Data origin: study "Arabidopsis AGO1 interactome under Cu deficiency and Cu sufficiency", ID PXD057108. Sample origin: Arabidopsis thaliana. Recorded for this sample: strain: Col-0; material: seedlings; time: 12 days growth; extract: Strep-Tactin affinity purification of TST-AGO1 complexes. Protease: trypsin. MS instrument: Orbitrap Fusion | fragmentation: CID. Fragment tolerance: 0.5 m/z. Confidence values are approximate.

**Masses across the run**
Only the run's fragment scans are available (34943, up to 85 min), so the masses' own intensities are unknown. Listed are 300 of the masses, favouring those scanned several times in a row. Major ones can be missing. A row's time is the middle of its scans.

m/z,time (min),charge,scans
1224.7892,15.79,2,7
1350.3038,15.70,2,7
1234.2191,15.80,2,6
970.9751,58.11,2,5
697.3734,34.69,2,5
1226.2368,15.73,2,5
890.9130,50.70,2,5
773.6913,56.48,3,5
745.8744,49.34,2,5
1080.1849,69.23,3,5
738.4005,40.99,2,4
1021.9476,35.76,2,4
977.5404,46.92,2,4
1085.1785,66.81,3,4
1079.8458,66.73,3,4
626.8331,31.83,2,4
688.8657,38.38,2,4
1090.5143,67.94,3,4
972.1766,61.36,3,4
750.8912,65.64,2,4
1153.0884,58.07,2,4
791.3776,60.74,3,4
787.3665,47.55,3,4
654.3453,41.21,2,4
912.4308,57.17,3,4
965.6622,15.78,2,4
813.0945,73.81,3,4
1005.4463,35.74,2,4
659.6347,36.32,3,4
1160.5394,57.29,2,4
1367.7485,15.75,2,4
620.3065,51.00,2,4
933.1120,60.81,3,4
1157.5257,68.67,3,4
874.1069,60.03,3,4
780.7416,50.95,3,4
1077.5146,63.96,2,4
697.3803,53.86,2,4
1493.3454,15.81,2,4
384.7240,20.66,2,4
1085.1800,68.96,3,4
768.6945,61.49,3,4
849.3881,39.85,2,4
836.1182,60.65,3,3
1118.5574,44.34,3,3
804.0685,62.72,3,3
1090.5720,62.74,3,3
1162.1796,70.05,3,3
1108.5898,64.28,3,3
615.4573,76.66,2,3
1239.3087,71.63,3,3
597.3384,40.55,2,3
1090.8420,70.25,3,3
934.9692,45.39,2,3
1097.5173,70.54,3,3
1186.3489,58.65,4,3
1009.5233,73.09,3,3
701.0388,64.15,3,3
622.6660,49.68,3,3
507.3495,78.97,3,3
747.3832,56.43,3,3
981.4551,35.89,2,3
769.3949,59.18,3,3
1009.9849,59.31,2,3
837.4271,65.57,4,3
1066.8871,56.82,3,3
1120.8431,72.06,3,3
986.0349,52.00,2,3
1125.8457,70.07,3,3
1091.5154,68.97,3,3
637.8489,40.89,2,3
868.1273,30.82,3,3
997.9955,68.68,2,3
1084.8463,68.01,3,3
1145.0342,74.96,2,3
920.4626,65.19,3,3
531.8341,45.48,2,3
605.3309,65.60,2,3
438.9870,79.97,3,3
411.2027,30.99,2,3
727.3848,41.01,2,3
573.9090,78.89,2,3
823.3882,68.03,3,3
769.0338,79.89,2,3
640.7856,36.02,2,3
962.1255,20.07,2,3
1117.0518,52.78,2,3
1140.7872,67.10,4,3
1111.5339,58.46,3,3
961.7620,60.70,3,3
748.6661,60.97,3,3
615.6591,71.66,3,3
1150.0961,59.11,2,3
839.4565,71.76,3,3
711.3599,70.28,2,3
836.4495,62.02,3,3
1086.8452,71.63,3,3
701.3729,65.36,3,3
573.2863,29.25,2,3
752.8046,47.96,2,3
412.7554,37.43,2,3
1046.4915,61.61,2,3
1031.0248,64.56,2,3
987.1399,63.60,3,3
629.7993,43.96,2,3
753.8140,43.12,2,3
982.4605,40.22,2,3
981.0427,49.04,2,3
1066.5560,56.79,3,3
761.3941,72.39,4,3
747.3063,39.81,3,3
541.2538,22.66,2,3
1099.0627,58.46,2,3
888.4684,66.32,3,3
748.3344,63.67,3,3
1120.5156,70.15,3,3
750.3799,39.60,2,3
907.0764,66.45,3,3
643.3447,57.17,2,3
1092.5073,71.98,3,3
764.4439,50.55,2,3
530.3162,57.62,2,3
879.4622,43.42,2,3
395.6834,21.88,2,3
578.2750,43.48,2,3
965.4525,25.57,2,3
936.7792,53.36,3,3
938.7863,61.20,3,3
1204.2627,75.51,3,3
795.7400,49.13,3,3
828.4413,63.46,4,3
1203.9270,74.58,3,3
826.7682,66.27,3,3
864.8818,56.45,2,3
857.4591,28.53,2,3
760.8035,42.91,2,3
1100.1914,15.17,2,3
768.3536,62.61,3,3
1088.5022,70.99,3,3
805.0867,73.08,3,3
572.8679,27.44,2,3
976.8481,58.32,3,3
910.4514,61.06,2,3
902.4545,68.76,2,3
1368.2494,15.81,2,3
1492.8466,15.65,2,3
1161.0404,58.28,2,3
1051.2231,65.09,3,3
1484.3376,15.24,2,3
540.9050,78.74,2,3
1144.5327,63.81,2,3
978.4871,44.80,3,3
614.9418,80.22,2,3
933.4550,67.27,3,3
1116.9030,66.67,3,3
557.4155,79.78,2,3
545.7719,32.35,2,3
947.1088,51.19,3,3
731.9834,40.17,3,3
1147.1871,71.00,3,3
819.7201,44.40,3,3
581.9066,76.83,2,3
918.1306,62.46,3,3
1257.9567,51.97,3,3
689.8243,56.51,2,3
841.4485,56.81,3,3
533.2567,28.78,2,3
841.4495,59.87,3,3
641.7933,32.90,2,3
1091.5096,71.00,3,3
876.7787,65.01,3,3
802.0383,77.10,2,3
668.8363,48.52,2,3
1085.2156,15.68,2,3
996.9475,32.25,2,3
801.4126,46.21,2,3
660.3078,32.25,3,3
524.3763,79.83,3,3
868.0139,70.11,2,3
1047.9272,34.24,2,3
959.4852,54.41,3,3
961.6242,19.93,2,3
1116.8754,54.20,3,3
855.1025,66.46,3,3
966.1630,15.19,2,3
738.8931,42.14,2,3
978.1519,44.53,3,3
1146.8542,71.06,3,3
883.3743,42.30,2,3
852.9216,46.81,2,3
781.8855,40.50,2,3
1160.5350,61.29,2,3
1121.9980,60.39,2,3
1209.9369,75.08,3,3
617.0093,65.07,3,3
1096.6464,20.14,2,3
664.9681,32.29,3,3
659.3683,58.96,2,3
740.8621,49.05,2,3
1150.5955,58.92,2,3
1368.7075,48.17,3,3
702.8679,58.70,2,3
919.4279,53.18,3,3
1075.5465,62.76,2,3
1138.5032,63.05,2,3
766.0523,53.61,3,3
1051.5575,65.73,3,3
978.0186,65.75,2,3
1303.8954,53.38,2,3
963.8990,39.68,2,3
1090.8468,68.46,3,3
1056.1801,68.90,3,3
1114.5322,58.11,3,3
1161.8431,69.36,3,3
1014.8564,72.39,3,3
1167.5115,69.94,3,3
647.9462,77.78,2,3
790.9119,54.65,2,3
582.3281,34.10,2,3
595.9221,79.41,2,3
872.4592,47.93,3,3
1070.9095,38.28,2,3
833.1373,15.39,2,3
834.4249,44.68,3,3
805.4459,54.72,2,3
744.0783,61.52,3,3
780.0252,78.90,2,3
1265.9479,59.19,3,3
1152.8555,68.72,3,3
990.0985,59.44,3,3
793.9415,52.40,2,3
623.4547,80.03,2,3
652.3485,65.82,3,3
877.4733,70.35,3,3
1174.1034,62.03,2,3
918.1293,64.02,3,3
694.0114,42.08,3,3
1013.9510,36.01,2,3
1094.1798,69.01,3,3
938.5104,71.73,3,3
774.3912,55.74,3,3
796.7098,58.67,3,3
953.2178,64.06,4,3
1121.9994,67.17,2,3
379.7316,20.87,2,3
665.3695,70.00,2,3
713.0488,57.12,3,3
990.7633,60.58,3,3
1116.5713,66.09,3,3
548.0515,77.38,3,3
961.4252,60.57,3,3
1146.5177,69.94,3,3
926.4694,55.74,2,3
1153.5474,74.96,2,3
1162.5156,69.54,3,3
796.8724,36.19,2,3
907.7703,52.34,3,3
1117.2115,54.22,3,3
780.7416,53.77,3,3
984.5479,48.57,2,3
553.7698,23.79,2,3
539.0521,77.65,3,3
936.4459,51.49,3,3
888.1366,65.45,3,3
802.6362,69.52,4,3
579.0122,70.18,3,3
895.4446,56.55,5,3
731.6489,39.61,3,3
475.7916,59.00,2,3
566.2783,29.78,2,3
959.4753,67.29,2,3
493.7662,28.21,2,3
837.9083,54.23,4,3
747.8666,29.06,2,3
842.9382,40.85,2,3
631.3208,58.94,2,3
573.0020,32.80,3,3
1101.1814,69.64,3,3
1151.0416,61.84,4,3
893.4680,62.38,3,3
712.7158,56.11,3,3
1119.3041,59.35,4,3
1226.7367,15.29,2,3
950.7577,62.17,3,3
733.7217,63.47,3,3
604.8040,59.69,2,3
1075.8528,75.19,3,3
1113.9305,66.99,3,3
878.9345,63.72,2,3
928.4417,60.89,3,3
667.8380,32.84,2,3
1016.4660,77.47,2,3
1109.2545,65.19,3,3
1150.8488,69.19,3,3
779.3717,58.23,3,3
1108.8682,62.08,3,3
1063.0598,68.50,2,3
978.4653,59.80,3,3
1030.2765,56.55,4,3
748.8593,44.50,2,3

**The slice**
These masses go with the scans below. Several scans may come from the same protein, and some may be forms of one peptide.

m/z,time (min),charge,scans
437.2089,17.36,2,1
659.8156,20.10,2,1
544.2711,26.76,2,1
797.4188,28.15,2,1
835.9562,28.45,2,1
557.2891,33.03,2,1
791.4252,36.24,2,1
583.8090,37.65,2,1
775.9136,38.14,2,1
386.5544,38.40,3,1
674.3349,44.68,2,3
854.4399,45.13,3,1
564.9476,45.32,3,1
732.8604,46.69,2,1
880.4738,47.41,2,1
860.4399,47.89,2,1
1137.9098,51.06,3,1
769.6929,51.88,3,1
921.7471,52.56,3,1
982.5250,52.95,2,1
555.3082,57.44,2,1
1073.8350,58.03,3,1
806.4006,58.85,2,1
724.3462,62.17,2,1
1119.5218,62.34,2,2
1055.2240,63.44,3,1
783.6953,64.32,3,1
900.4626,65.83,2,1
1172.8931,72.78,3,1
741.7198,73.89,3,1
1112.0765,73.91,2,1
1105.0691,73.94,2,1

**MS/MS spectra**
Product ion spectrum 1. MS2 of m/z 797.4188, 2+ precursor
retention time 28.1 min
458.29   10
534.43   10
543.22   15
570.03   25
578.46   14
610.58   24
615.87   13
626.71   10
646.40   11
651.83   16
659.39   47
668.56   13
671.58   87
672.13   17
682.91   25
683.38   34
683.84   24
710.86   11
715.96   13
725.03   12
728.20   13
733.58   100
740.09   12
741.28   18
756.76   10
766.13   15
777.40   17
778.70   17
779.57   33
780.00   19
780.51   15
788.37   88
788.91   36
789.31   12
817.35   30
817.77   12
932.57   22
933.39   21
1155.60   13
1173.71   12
Shortlist:
* YLSGLKDERENAAK 99%
Source protein: 6-phosphogluconate dehydrogenase, decarboxylating 1, chloroplastic (PGD1, Q9SH69) (or a close relative)
Peak assignments: b5+ (534.43), y11++ (615.87), y12++ (659.39), b7+ (777.40), p-H2O++ (788.37), y7+ (817.35), y8+ (932.57), y10-H2O+ (1155.60), y10+ (1173.71)

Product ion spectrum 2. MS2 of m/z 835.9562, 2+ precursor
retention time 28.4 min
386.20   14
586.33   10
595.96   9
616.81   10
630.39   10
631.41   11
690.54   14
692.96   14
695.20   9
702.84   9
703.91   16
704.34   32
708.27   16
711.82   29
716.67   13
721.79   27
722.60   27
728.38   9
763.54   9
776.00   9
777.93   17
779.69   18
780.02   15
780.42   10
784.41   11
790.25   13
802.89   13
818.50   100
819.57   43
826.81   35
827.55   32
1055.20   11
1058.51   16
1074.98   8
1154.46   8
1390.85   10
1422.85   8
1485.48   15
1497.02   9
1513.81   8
Shortlist:
* TFHDLNGKQVEVKR 90%
Source protein: Putative RNA-binding protein (RBGD2, O22791)
Peak assignments: b3+ (386.20), a5+ (586.33), y5+ (630.39), y12++ (711.82), b6+ (728.38), p-H2O++ (826.81), y12+ (1422.85), b13+ (1497.02)

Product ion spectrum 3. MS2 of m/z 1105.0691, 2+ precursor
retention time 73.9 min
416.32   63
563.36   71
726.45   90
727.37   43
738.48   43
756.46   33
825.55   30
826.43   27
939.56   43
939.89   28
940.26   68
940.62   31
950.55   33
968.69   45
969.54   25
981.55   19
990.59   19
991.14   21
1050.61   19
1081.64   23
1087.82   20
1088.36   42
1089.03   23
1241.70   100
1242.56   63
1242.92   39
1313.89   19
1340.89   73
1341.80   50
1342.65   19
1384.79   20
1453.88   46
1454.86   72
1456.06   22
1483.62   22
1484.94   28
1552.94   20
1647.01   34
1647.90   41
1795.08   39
Shortlist:
* TETPLDVLVC(+57.02)NAAVYFPTAK 99%
Source protein: Protochlorophyllide reductase B, chloroplastic (PORB, P21218)
Peak assignments: y4+ (416.32), y5+ (563.36), y6+ (726.45), y6+ isotope (727.37), b7-H2O+ (738.48), b7+ (756.46), y7+ (825.55), y17++ (939.56), b9-H2O+ or y9-NH3+ (950.55), b9+ (968.69), b9+ isotope (969.54), y10+ (1081.64), y11+ (1241.70), y11+ isotope (1242.56), b12+ (1313.89), y12+ (1340.89), y12+ isotope (1341.80), b13+ (1384.79), y13+ (1453.88), y14+ (1552.94), b15+ (1647.01), b15+ isotope (1647.90)

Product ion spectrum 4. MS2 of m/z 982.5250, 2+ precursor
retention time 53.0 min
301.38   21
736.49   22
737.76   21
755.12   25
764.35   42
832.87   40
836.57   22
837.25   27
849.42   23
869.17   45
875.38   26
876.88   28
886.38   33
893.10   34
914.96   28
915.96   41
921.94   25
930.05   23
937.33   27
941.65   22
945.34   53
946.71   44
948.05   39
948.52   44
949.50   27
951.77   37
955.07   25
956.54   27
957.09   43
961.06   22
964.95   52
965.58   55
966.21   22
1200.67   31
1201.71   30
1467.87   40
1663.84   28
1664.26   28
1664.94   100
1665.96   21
Shortlist:
* VVDIAEHALTIEVTGDPGK 60%
Source protein: Acetolactate synthase small subunit 1, chloroplastic (AHASS1, Q93YZ7), if the peptide is right
Peak assignments: y3+ (301.38), a7+ (736.49), b7+ (764.35), b9+ (948.52), b9+ isotope (949.50), y12+ (1200.67), b16+ (1663.84)

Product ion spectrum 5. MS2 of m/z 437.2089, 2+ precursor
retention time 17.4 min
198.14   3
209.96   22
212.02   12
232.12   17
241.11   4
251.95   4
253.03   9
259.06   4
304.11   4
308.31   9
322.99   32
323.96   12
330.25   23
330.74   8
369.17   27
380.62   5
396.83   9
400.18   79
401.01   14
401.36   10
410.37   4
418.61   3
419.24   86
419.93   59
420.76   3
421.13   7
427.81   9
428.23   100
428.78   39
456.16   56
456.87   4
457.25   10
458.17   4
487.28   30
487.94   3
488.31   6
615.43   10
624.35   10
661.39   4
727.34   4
Shortlist:
* EEQSPAGR 95%
Source protein: Putative RNA-binding protein (RBGD2, O22791)
Peak assignments: y2+ (232.12), b2-H2O+ (241.11), b2+ (259.06), y6++ (308.31), b3-H2O+ (369.17), y4+ (400.18), y4+ isotope (401.01), p-H2O++ (428.23), b4-H2O+ (456.16), y5+ (487.28), y6+ (615.43), b6-H2O+ (624.35), y7-NH3+ (727.34)

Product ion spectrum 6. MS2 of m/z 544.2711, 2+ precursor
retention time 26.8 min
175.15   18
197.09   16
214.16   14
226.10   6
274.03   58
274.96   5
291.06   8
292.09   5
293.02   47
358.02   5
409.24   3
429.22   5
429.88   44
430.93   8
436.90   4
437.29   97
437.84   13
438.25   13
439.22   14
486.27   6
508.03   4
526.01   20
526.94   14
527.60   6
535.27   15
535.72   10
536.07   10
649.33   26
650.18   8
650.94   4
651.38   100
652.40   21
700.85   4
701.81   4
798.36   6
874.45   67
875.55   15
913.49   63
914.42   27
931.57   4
Shortlist:
* GRPQPDFDR 99%
Source protein: Serine/threonine-protein phosphatase BSL1 (BSL1, Q8L7U5)
Peak assignments: y1+ (175.15), b2-NH3+ (197.09), b2+ (214.16), y3+ (437.29), y7++ (437.84), b4+ (439.22), y5+ (649.33), y5+ isotope (650.18), b6+ (651.38), b6+ isotope (652.40), b7+ (798.36), y7+ (874.45), y7+ isotope (875.55), b8+ (913.49), b8+ isotope (914.42)

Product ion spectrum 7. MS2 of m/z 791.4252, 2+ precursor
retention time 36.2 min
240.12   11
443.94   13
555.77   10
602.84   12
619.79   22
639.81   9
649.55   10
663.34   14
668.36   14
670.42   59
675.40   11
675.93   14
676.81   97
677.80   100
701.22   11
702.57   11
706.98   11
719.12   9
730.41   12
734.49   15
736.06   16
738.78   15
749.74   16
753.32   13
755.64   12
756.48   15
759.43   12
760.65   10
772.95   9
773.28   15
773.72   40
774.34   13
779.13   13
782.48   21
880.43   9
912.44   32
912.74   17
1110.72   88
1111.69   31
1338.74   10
Shortlist:
* TIEKPVEDPSELPK 90%
Source protein: Glutamine synthetase, chloroplastic/mitochondrial (GLN2, Q43127)
Peak assignments: y10++ (555.77), y11++ (619.79), b6+ (668.36), y6+ (670.42), p-H2O++ (782.48), b8+ (912.44), y10+ (1110.72), y10+ isotope (1111.69), b12+ (1338.74)

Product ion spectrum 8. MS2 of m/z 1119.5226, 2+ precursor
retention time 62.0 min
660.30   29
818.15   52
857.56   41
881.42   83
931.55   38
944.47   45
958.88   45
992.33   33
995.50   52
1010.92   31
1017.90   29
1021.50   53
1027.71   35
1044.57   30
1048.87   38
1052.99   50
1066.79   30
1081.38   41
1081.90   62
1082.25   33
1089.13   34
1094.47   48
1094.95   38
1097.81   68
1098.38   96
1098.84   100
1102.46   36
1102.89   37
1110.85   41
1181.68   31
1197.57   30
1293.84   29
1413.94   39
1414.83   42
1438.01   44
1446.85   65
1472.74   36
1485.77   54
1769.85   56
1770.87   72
Shortlist: none found

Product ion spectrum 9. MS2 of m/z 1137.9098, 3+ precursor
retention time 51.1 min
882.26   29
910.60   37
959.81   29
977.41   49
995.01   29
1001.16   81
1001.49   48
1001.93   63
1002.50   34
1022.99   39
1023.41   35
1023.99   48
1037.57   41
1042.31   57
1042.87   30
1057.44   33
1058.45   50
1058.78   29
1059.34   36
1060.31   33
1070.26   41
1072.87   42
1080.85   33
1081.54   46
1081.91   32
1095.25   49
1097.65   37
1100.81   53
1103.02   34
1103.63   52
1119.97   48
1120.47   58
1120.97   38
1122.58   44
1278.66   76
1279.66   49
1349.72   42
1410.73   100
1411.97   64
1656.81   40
Shortlist:
* FIDEGTVVHGNQIPVNNVQAPVNTYQDTAAAK selected as M+1 45%
Source protein: Nuclear transport factor 2 (NTF2) family protein with RNA binding (RRM-RBD-RNP motifs) domain-containing protein (At3g25150, F4J8X6), if the peptide is right
Peak assignments: y19++ (1001.16), y20++ (1057.44), y12+ (1278.66), y12+ isotope (1279.66), y13+ (1349.72), b13+ (1410.73)

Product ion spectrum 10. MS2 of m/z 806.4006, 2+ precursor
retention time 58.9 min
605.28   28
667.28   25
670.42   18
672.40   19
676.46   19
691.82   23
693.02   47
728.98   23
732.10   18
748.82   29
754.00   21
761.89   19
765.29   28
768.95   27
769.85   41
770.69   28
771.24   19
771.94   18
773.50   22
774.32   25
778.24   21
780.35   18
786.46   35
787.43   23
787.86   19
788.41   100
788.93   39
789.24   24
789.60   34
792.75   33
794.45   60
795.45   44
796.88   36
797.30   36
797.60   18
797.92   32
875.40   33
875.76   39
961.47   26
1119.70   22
Shortlist:
* IYSEMIGNVMIDAR 90%
Source protein: Pyrophosphate--fructose 6-phosphate 1-phosphotransferase subunit beta 1 (PFP-BETA1, Q8W4M5) (or a close relative)
Peak assignments: y5+ (605.28), b7+ (794.45), p-H2O++ (797.30), y8+ (875.40), y10+ (1119.70)

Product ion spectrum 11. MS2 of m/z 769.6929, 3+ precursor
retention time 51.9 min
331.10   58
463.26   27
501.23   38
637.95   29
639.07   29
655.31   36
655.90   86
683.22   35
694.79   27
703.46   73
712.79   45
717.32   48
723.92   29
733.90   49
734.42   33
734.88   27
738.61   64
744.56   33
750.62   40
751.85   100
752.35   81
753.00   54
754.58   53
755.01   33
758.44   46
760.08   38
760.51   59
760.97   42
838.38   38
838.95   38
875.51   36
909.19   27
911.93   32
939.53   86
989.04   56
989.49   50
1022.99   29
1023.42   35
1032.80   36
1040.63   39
Shortlist:
* AEAAAAGGGNVFDEGDTAAMAVSPK 90%
Source protein: ADP,ATP carrier protein 2, chloroplastic (AATP2, P92935)
Peak assignments: y3+ (331.10), y5+ (501.23), y7+ (703.46), b19++ (838.38), y9+ (875.51), y19++ (911.93), b21++ (939.53), b22++ (989.04), b23++ (1032.80)

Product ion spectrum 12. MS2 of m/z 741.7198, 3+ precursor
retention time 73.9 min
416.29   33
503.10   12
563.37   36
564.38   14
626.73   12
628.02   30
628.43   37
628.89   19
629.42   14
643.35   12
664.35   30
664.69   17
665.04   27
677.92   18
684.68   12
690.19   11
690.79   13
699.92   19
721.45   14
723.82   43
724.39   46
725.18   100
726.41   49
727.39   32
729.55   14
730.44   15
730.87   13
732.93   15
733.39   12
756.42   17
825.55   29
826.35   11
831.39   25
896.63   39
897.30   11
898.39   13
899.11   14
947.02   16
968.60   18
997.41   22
Relative to scan 3, this peptide measures about 14.01 Da heavier. Shared peaks include scan 3's b7+, b9+, y4+, y5+, y6+ and y7+.
Shortlist:
* TETPLDVLVC(+71.04)NAAVYFPTAK 70%
Source protein: Protochlorophyllide reductase B, chloroplastic (PORB, P21218), if the peptide is right
Peak assignments: y4+ (416.29), y5+ (563.37), y5+ isotope (564.38), y11++ (628.43), b12++ (664.35), y12++ (677.92), b13++ (699.92), y6+ (726.41), b7+ (756.42), y7+ (825.55), y8+ (896.63), b9+ (968.60), y18++ (997.41)

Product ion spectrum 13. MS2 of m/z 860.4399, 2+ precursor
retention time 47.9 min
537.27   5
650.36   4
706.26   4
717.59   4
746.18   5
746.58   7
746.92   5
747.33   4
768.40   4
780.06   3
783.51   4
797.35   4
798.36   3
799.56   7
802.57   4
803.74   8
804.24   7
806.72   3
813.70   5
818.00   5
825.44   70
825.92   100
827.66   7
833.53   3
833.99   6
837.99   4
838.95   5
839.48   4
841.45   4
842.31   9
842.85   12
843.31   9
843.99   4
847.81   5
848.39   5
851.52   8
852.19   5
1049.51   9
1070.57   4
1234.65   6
Shortlist:
* ALAETGKWNVIMAC(+57.02)R 90%
Source protein: Protochlorophyllide reductase B, chloroplastic (PORB, P21218)
Peak assignments: y4+ (537.27), y5+ (650.36), b8-H2O+ (839.48), y8+ (1049.51), b10+ (1070.57), y10+ (1234.65)

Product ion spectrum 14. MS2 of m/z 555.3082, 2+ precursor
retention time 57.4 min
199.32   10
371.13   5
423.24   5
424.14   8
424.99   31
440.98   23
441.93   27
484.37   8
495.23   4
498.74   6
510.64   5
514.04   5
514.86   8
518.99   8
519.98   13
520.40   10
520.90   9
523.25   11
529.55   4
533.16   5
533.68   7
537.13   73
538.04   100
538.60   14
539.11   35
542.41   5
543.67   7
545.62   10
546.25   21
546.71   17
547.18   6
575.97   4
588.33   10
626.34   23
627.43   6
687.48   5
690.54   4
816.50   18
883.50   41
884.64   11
Shortlist:
* LLGSLGGMFSK 90%
Source protein: SNAP25 homologous protein SNAP33 (SNAP33, Q9S7P9)
Peak assignments: a2+ (199.32), b4+ (371.13), b5+ (484.37), y4-NH3+ (495.23), y10++ (498.74), b6-H2O+ (523.25), p-H2O++ (546.25), y6+ (626.34), y6+ isotope (627.43), y9+ (883.50), y9+ isotope (884.64)

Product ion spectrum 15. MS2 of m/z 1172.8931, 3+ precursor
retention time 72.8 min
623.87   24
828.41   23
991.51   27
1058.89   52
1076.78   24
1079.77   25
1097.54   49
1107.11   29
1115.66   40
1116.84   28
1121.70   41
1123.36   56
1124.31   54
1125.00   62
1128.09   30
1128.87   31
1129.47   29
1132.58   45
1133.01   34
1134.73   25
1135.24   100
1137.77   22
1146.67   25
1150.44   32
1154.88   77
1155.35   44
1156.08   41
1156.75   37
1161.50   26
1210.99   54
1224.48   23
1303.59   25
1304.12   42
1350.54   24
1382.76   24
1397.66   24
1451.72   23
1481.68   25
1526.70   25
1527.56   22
Shortlist:
* WNYDGSSTGQAPGEDSEVILYPQAIFRDPFR selected as M+1 30%
Source protein: Glutamine synthetase, chloroplastic/mitochondrial (GLN2, Q43127), if the peptide is right
Peak assignments: y10++ (623.87), b11-NH3+ (1150.44), y21++ (1210.99), b13-H2O+ or y23++ (1303.59), y25++ (1397.66), y28++ (1526.70)

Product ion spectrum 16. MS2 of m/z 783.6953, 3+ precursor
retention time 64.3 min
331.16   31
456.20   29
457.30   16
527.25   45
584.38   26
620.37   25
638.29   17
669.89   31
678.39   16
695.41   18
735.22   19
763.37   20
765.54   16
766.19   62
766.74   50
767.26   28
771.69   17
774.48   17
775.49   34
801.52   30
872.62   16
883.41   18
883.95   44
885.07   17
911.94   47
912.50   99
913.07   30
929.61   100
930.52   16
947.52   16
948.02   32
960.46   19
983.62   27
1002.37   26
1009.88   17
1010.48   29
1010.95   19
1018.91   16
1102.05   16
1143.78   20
Shortlist:
* (+42.01)-AEAAAAGGGNVFDEGDTAAMAVSPK 40%
Source protein: ADP,ATP carrier protein 2, chloroplastic (AATP2, P92935), if the peptide is right
Peak assignments: y3+ (331.16), b5+ (456.20), b6+ (527.25), b7+ (584.38), y8+ (774.48), y18++ or a11+ (883.41), y19++ (911.94), y20++ (947.52), b21++ (960.46), y22++ (1018.91), b24++ (1102.05)

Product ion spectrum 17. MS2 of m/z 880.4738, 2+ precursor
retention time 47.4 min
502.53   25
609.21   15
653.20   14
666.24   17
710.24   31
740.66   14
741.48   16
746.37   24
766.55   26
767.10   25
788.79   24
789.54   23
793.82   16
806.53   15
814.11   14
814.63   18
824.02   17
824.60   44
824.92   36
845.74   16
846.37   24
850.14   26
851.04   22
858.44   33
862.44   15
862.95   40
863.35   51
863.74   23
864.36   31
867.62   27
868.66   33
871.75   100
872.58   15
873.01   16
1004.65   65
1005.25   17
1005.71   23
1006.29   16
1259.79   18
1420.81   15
Shortlist:
* LAGVTNTVHSYDILTR 90%
Source protein: Serine/threonine-protein phosphatase BSL1 (BSL1, Q8L7U5)
Peak assignments: y4+ (502.53), y12++ (710.24), y14++ (788.79), b15++ (793.82), y15++ (824.02), y7+ (867.62), p-H2O++ (871.75), y8+ (1004.65)

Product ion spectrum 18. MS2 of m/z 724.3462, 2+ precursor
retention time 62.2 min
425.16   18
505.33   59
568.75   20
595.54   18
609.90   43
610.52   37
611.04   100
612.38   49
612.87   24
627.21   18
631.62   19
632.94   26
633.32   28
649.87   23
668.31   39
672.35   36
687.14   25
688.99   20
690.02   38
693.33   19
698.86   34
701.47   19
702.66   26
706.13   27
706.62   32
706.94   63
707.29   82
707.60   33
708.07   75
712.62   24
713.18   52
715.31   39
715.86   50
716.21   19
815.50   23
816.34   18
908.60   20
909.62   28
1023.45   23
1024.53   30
Shortlist:
* (-17.03)-QLSLDQFQNESR 99%
Source protein: Serine/threonine-protein phosphatase BSL1 (BSL1, Q8L7U5)
Peak assignments: b4+ (425.16), y4+ (505.33), y9++ (568.75), y10++ (612.38), y5+ (633.32), b6+ (668.31), p-H2O++ (715.31), b7+ (815.50), y7+ (908.60), y8+ (1023.45)

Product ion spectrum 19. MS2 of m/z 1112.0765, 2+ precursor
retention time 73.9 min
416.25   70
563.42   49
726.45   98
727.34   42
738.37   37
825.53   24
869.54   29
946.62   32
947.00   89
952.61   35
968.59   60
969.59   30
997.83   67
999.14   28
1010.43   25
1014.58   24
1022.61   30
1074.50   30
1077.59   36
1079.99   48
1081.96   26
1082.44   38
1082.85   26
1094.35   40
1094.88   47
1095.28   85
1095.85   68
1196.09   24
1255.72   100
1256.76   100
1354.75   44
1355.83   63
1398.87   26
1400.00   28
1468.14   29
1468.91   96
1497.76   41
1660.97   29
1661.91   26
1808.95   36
Relative to scan 3, the neutral mass is about 14.01 Da heavier. Recurring here: scan 3's b9+, y4+, y5+, y6+ and y7+. Moved by the same mass, divided by the ion's charge: that scan's b13+ to 1398.87, b15+ to 1660.97, y11+ to 1255.72, y12+ to 1354.75, y17++ to 947.00.
Shortlist:
* TETPLDVLVC(+71.04)NAAVYFPTAK 75%
Source protein: Protochlorophyllide reductase B, chloroplastic (PORB, P21218), if the peptide is right
Peak assignments: y4+ (416.25), y5+ (563.42), y6+ (726.45), y6+ isotope (727.34), b7-H2O+ (738.37), y7+ (825.53), b8+ (869.54), y17++ (947.00), b9+ (968.59), b9+ isotope (969.59), y11+ (1255.72), y12+ (1354.75), b13+ (1398.87), b13+ isotope (1400.00), b14+ (1497.76), b15+ (1660.97), b15+ isotope (1661.91)

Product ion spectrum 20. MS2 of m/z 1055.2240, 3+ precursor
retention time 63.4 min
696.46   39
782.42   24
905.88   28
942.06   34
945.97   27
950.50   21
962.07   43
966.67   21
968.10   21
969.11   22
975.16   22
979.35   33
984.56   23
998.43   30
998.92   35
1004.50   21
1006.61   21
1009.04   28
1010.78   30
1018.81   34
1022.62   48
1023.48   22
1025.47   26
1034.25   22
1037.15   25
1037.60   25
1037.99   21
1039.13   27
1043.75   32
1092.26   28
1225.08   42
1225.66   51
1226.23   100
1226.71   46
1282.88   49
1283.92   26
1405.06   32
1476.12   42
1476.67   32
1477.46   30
Shortlist:
* VLGSEDLPVFALQDDRVVEVVGEPTSVHR selected as M+1 45%
* VLGSEDLPVFALQ(+0.98)DDRVVEVVGEPTSVHR 10%
The 1 Da shift has two readings: isotope or deamidation.
Source protein: Flowering locus K homology domain (FLK, Q9SR13), if the peptide is right
Peak assignments, assuming the first: y6+ (696.46), y14++ (782.42), y27+++ (984.56), y18-H2O++ (1009.04), y22++ (1225.08), b24++ (1282.88), y27++ (1476.12)

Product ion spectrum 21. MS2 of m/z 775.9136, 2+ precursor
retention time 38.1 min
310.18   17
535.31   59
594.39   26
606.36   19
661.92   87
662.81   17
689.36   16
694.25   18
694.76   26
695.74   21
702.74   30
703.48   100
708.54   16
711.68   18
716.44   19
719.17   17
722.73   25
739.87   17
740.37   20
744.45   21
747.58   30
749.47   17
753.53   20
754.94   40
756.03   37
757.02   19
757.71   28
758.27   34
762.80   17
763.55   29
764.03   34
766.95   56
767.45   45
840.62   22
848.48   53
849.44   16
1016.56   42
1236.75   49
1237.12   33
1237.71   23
Shortlist:
* (+42.01)-GSKPWLHPAPQYK 98%
Source protein: Serine/threonine-protein phosphatase BSL1 (BSL1, Q8L7U5)
Peak assignments: y2+ (310.18), y4+ (535.31), y5+ (606.36), y6+ (703.48), b6+ (711.68), p-H2O++ (766.95), y7+ (840.62), b7+ (848.48), b7+ isotope (849.44), b9+ (1016.56), y10+ (1236.75)

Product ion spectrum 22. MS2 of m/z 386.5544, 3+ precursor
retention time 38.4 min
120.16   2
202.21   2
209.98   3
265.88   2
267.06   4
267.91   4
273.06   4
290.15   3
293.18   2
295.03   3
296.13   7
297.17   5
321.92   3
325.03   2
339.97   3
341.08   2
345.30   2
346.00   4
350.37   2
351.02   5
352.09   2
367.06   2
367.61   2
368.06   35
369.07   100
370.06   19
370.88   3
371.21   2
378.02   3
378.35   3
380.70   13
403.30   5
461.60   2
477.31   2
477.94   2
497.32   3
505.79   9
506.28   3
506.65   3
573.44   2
Shortlist:
* FGRPPSLIDR 98%
Source protein: cDNA-5-encoded protein (Q38810)
Peak assignments: y2+ (290.15), b6++ (321.92), b7-H2O++ (369.07), b7++ (378.35), p-H2O+++ (380.70), y3+ (403.30), y9++ (505.79)

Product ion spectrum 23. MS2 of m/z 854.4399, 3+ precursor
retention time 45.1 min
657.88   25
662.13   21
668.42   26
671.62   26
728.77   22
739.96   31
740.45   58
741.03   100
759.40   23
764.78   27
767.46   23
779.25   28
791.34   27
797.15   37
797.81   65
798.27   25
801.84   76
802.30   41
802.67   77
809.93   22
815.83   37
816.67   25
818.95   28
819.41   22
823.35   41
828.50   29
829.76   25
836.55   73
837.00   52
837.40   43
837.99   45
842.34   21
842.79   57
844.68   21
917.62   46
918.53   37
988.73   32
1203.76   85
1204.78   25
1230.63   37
Shortlist:
* GDEEELSKENVKNTAASVGEITLK 90%
Source protein: Oxygen-evolving enhancer protein 1-2, chloroplastic (PSBO2, Q9S841)
Peak assignments: y19+++ (668.42), y7+ (759.40), b15++ (823.35), y8-H2O+ or y16-H2O++ (828.50), y9+ (917.62), y10+ (988.73), y12+ (1203.76), y12+ isotope (1204.78), b11+ (1230.63)

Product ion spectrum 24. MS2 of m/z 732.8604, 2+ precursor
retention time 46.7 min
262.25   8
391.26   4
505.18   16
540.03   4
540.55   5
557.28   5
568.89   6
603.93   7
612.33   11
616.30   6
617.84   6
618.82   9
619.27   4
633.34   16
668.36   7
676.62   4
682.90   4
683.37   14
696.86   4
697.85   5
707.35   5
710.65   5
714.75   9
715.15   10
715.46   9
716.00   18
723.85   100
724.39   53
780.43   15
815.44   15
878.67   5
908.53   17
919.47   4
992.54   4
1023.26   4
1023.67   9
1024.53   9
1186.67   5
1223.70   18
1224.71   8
Against scan 18, the neutral mass is about 17.03 Da heavier. Recurring here: scan 18's y4+, y5+, y7+, y8+, y9++ and y10++.
Shortlist:
* QLSLDQFQNESR 99%
Source protein: Serine/threonine-protein phosphatase BSL1 (BSL1, Q8L7U5)
Peak assignments: y2+ (262.25), y3+ (391.26), y4+ (505.18), b5+ (557.28), y9++ (568.89), y10++ (612.33), y5-NH3+ (616.30), y5+ (633.34), b6-NH3+ (668.36), p-H2O++ (723.85), y6+ (780.43), b7-NH3+ (815.44), y7+ (908.53), y8+ (1023.67), b10-NH3+ (1186.67), y10+ (1223.70), y10+ isotope (1224.71)

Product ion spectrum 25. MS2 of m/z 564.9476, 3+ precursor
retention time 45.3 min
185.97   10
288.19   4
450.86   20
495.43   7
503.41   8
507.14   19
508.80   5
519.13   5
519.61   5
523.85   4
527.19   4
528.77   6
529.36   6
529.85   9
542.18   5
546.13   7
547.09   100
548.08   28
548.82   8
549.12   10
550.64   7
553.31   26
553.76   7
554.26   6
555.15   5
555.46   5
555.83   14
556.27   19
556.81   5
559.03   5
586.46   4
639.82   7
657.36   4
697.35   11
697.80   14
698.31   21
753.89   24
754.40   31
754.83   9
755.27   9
Shortlist:
* GQIDQDPSFELMRR selected as M+1 99%
Source protein: Serine/threonine-protein phosphatase BSL1 (BSL1, Q8L7U5)
Peak assignments: b2+ (185.97), y4++ (288.19), b5+ (542.18), y10++ (639.82), b6+ (657.36), y11++ (697.80), y12++ (753.89)

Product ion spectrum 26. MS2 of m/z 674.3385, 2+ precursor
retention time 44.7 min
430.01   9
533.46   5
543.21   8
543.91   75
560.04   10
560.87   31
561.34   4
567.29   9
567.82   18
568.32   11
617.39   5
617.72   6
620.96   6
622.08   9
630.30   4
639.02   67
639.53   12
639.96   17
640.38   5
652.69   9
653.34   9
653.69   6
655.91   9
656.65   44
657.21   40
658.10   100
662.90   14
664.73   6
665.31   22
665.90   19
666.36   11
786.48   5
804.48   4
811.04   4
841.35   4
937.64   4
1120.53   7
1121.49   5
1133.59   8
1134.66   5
Shortlist:
* NITTNEMANALR 90%
Source protein: Protein S-acyltransferase 24 (PAT24, Q52T38)
Peak assignments: b4+ (430.01), b5+ or y5+ (543.91), y10++ (560.87), b6-NH3+ (655.91), y6-NH3+ (658.10), p-H2O++ (665.31), p-NH3++ (665.90)

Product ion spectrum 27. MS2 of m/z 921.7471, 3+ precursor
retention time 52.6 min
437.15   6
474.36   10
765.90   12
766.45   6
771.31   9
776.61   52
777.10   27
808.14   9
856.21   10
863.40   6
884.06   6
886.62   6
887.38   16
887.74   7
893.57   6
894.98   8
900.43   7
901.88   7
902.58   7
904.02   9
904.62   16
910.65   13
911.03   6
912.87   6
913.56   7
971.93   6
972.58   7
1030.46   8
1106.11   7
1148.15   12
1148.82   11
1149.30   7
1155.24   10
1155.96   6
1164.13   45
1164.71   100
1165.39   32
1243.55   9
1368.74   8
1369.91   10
Shortlist:
* C(+57.02)FELEMEESNTQAVGTEFLDSAQK 60%
Source protein: ARM repeat superfamily protein (At2g26780, F4IVJ8), if the peptide is right
Peak assignments: b3+ (437.15), b13-H2O++ (776.61), y7+ (808.14), b15++ (863.40), y17-H2O++ (904.02), y17++ (912.87), b9+ or y21-H2O++ (1155.24), y21++ (1164.13)

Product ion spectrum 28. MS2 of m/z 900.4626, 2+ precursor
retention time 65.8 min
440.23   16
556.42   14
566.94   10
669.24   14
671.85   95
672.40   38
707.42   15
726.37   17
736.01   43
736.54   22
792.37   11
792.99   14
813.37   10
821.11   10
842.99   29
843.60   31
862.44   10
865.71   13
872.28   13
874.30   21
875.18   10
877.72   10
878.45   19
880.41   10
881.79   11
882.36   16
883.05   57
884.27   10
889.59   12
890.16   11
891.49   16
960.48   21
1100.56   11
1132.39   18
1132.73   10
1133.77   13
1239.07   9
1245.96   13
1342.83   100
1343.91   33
Shortlist:
* DTLGAPLGDAYGLLMHR 99%
Source protein: Serine/threonine-protein phosphatase BSL1 (BSL1, Q8L7U5)
Peak assignments: b5-H2O+ (440.23), y4+ (556.42), y10++ (566.94), y5+ (669.24), y12++ (671.85), b8-H2O+ or y13++ (707.42), y6+ (726.37), y14++ (736.01), y15++ (792.37), y16++ (842.99), y7+ (889.59), p-H2O++ (891.49), y8+ (960.48), y10+ (1132.39), y12+ (1342.83), y12+ isotope (1343.91)

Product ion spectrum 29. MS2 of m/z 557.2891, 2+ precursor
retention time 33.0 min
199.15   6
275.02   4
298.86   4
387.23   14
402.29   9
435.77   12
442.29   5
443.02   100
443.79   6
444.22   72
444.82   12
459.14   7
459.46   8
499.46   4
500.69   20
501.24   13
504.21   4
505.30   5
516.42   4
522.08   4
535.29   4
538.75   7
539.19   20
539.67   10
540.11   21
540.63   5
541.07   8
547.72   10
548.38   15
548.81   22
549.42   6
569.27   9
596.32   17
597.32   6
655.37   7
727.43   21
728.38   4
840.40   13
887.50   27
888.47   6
Shortlist:
* IIC(+57.02)MHGGIGR 99%
Source protein: Serine/threonine-protein phosphatase BSL1 (BSL1, Q8L7U5) (or a close relative)
Peak assignments: a2+ (199.15), y6++ (298.86), b3+ (387.23), y4+ (402.29), y5-NH3+ (442.29), y5+ (459.46), y9++ (500.69), p-H2O++ (548.38), y6+ (596.32), y6+ isotope (597.32), b5+ (655.37), y7+ (727.43), y7+ isotope (728.38), y8+ (887.50), y8+ isotope (888.47)

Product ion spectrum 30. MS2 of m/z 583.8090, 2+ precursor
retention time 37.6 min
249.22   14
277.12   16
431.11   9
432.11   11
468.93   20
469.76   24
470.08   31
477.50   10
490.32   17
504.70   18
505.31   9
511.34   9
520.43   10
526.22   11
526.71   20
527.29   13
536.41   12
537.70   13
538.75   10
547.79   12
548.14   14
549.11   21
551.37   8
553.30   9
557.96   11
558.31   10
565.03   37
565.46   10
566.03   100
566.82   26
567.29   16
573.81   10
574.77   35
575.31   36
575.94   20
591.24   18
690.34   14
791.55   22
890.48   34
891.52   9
Shortlist:
* YLVTVTGNDGK 99%
Source protein: Serine/threonine-protein phosphatase BSL1 (BSL1, Q8L7U5)
Peak assignments: a2+ (249.22), b2+ (277.12), y5+ (490.32), b5-H2O+ (558.31), p-H2O++ (574.77), y6+ (591.24), y7+ (690.34), y9+ (890.48), y9+ isotope (891.52)

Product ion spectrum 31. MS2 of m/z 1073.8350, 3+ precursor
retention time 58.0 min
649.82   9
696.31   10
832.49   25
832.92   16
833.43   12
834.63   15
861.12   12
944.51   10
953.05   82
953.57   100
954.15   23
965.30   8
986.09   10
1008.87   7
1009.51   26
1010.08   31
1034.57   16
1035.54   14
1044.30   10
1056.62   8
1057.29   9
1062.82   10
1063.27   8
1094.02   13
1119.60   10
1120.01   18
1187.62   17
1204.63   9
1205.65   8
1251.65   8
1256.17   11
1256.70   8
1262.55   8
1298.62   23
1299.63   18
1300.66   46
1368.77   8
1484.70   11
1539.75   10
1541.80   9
Shortlist:
* FSYAARPPSGSEPSFSMSEGLSLDENSLEK 60%
Source protein: Serine/threonine-protein phosphatase BSL1 (BSL1, Q8L7U5), if the peptide is right
Peak assignments: b6+ (696.31), y7+ (834.63), b19++ (1008.87), y9+ or b10+ (1034.57), y11-NH3+ (1187.62), y11+ (1204.63), y11+ isotope (1205.65), y24++ (1262.55)

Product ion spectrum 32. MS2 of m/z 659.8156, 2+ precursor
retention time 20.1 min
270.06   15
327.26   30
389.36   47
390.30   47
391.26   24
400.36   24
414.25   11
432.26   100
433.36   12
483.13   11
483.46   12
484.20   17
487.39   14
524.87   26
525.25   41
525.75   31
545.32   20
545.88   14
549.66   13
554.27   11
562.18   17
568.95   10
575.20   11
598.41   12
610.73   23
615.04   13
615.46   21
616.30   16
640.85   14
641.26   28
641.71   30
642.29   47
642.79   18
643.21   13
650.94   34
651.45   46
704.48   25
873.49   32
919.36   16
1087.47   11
Relative to scan 5, the neutral mass is about 445.21 Da heavier. The peaks in common include scan 5's y4+, y5+ and y6+. Moved by the same mass: scan 5's b2+ to 704.48 (b6+ here).
Shortlist:
* AMSREEQSPAGR 99%
Source protein: Putative RNA-binding protein (RBGD2, O22791)
Peak assignments: y4+ (400.36), y5+ (487.39), y6-NH3+ (598.41), y6+ (615.46), p-H2O++ (650.94), b6+ (704.48), y8+ (873.49), b8+ (919.36), b10+ (1087.47)

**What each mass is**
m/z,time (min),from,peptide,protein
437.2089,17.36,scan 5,EEQSPAGR,RBGD2
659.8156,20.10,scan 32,AMSREEQSPAGR,RBGD2
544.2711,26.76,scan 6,GRPQPDFDR,BSL1
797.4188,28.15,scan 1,YLSGLKDERENAAK,PGD1 (or a close relative)
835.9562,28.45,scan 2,TFHDLNGKQVEVKR,RBGD2
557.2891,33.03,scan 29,IIC(+57.02)MHGGIGR,BSL1 (or a close relative)
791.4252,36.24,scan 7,TIEKPVEDPSELPK,GLN2
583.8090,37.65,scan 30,YLVTVTGNDGK,BSL1
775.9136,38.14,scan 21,(+42.01)-GSKPWLHPAPQYK,BSL1
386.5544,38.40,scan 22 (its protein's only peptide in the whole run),FGRPPSLIDR,cDNA-5-encoded protein (Q38810) (rests on one peptide)
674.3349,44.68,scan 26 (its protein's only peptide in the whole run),NITTNEMANALR,PAT24 (rests on one peptide)
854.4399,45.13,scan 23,GDEEELSKENVKNTAASVGEITLK,PSBO2
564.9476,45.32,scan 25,GQIDQDPSFELMRR selected as M+1,BSL1
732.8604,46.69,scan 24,QLSLDQFQNESR,BSL1
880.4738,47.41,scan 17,LAGVTNTVHSYDILTR,BSL1
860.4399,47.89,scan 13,ALAETGKWNVIMAC(+57.02)R,PORB
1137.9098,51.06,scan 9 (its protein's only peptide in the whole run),FIDEGTVVHGNQIPVNNVQAPVNTYQDTAAAK selected as M+1 (only a guess),"Nuclear transport factor 2 (NTF2) family protein with RNA binding (RRM-RBD-RNP motifs) domain-containing protein (F4J8X6), if the peptide is right (rests on one peptide)"
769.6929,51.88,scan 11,AEAAAAGGGNVFDEGDTAAMAVSPK,AATP2
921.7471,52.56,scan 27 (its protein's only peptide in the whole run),C(+57.02)FELEMEESNTQAVGTEFLDSAQK (uncertain),"ARM repeat superfamily protein (F4IVJ8), if the peptide is right (rests on one peptide)"
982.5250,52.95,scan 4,VVDIAEHALTIEVTGDPGK (uncertain),"AHASS1, if the peptide is right"
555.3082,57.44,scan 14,LLGSLGGMFSK,SNAP33
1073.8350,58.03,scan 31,FSYAARPPSGSEPSFSMSEGLSLDENSLEK (uncertain),"BSL1, if the peptide is right"
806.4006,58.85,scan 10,IYSEMIGNVMIDAR,PFP-BETA1 (or a close relative)
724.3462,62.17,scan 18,(-17.03)-QLSLDQFQNESR,BSL1
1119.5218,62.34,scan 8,no label,-
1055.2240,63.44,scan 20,VLGSEDLPVFALQDDRVVEVVGEPTSVHR selected as M+1 (only a guess),"FLK, if the peptide is right"
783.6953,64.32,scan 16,(+42.01)-AEAAAAGGGNVFDEGDTAAMAVSPK (only a guess),"AATP2, if the peptide is right"
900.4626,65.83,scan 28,DTLGAPLGDAYGLLMHR,BSL1
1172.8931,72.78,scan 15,WNYDGSSTGQAPGEDSEVILYPQAIFRDPFR selected as M+1 (only a guess),"GLN2, if the peptide is right"
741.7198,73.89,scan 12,TETPLDVLVC(+71.04)NAAVYFPTAK (uncertain),"PORB, if the peptide is right"
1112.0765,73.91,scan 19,TETPLDVLVC(+71.04)NAAVYFPTAK (uncertain),"PORB, if the peptide is right"
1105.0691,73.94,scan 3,TETPLDVLVC(+57.02)NAAVYFPTAK,PORB

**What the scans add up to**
- Scans 2, 5 and 32: 3 peptides of Putative RNA-binding protein (RBGD2, O22791). These scans cover residues 80-91 and 171-184 of its 404 residues.
- Scans 3 and 13: 2 peptides of Protochlorophyllide reductase B, chloroplastic (PORB, P21218). These scans cover residues 107-121 and 163-182 of its 401 residues. Scans 12 and 19 may belong here too.
- Scans 6, 17, 18, 21, 24, 25, 28, 29 and 30: 8 peptides of Serine/threonine-protein phosphatase BSL1 (BSL1, Q8L7U5). These scans cover residues 2-14, 69-84, 164-174, 225-241, 314-327, 489-500, 699-708 and 867-875 of its 881 residues. 1 of the peptides could also come from a close relative. Scan 31 may belong here too.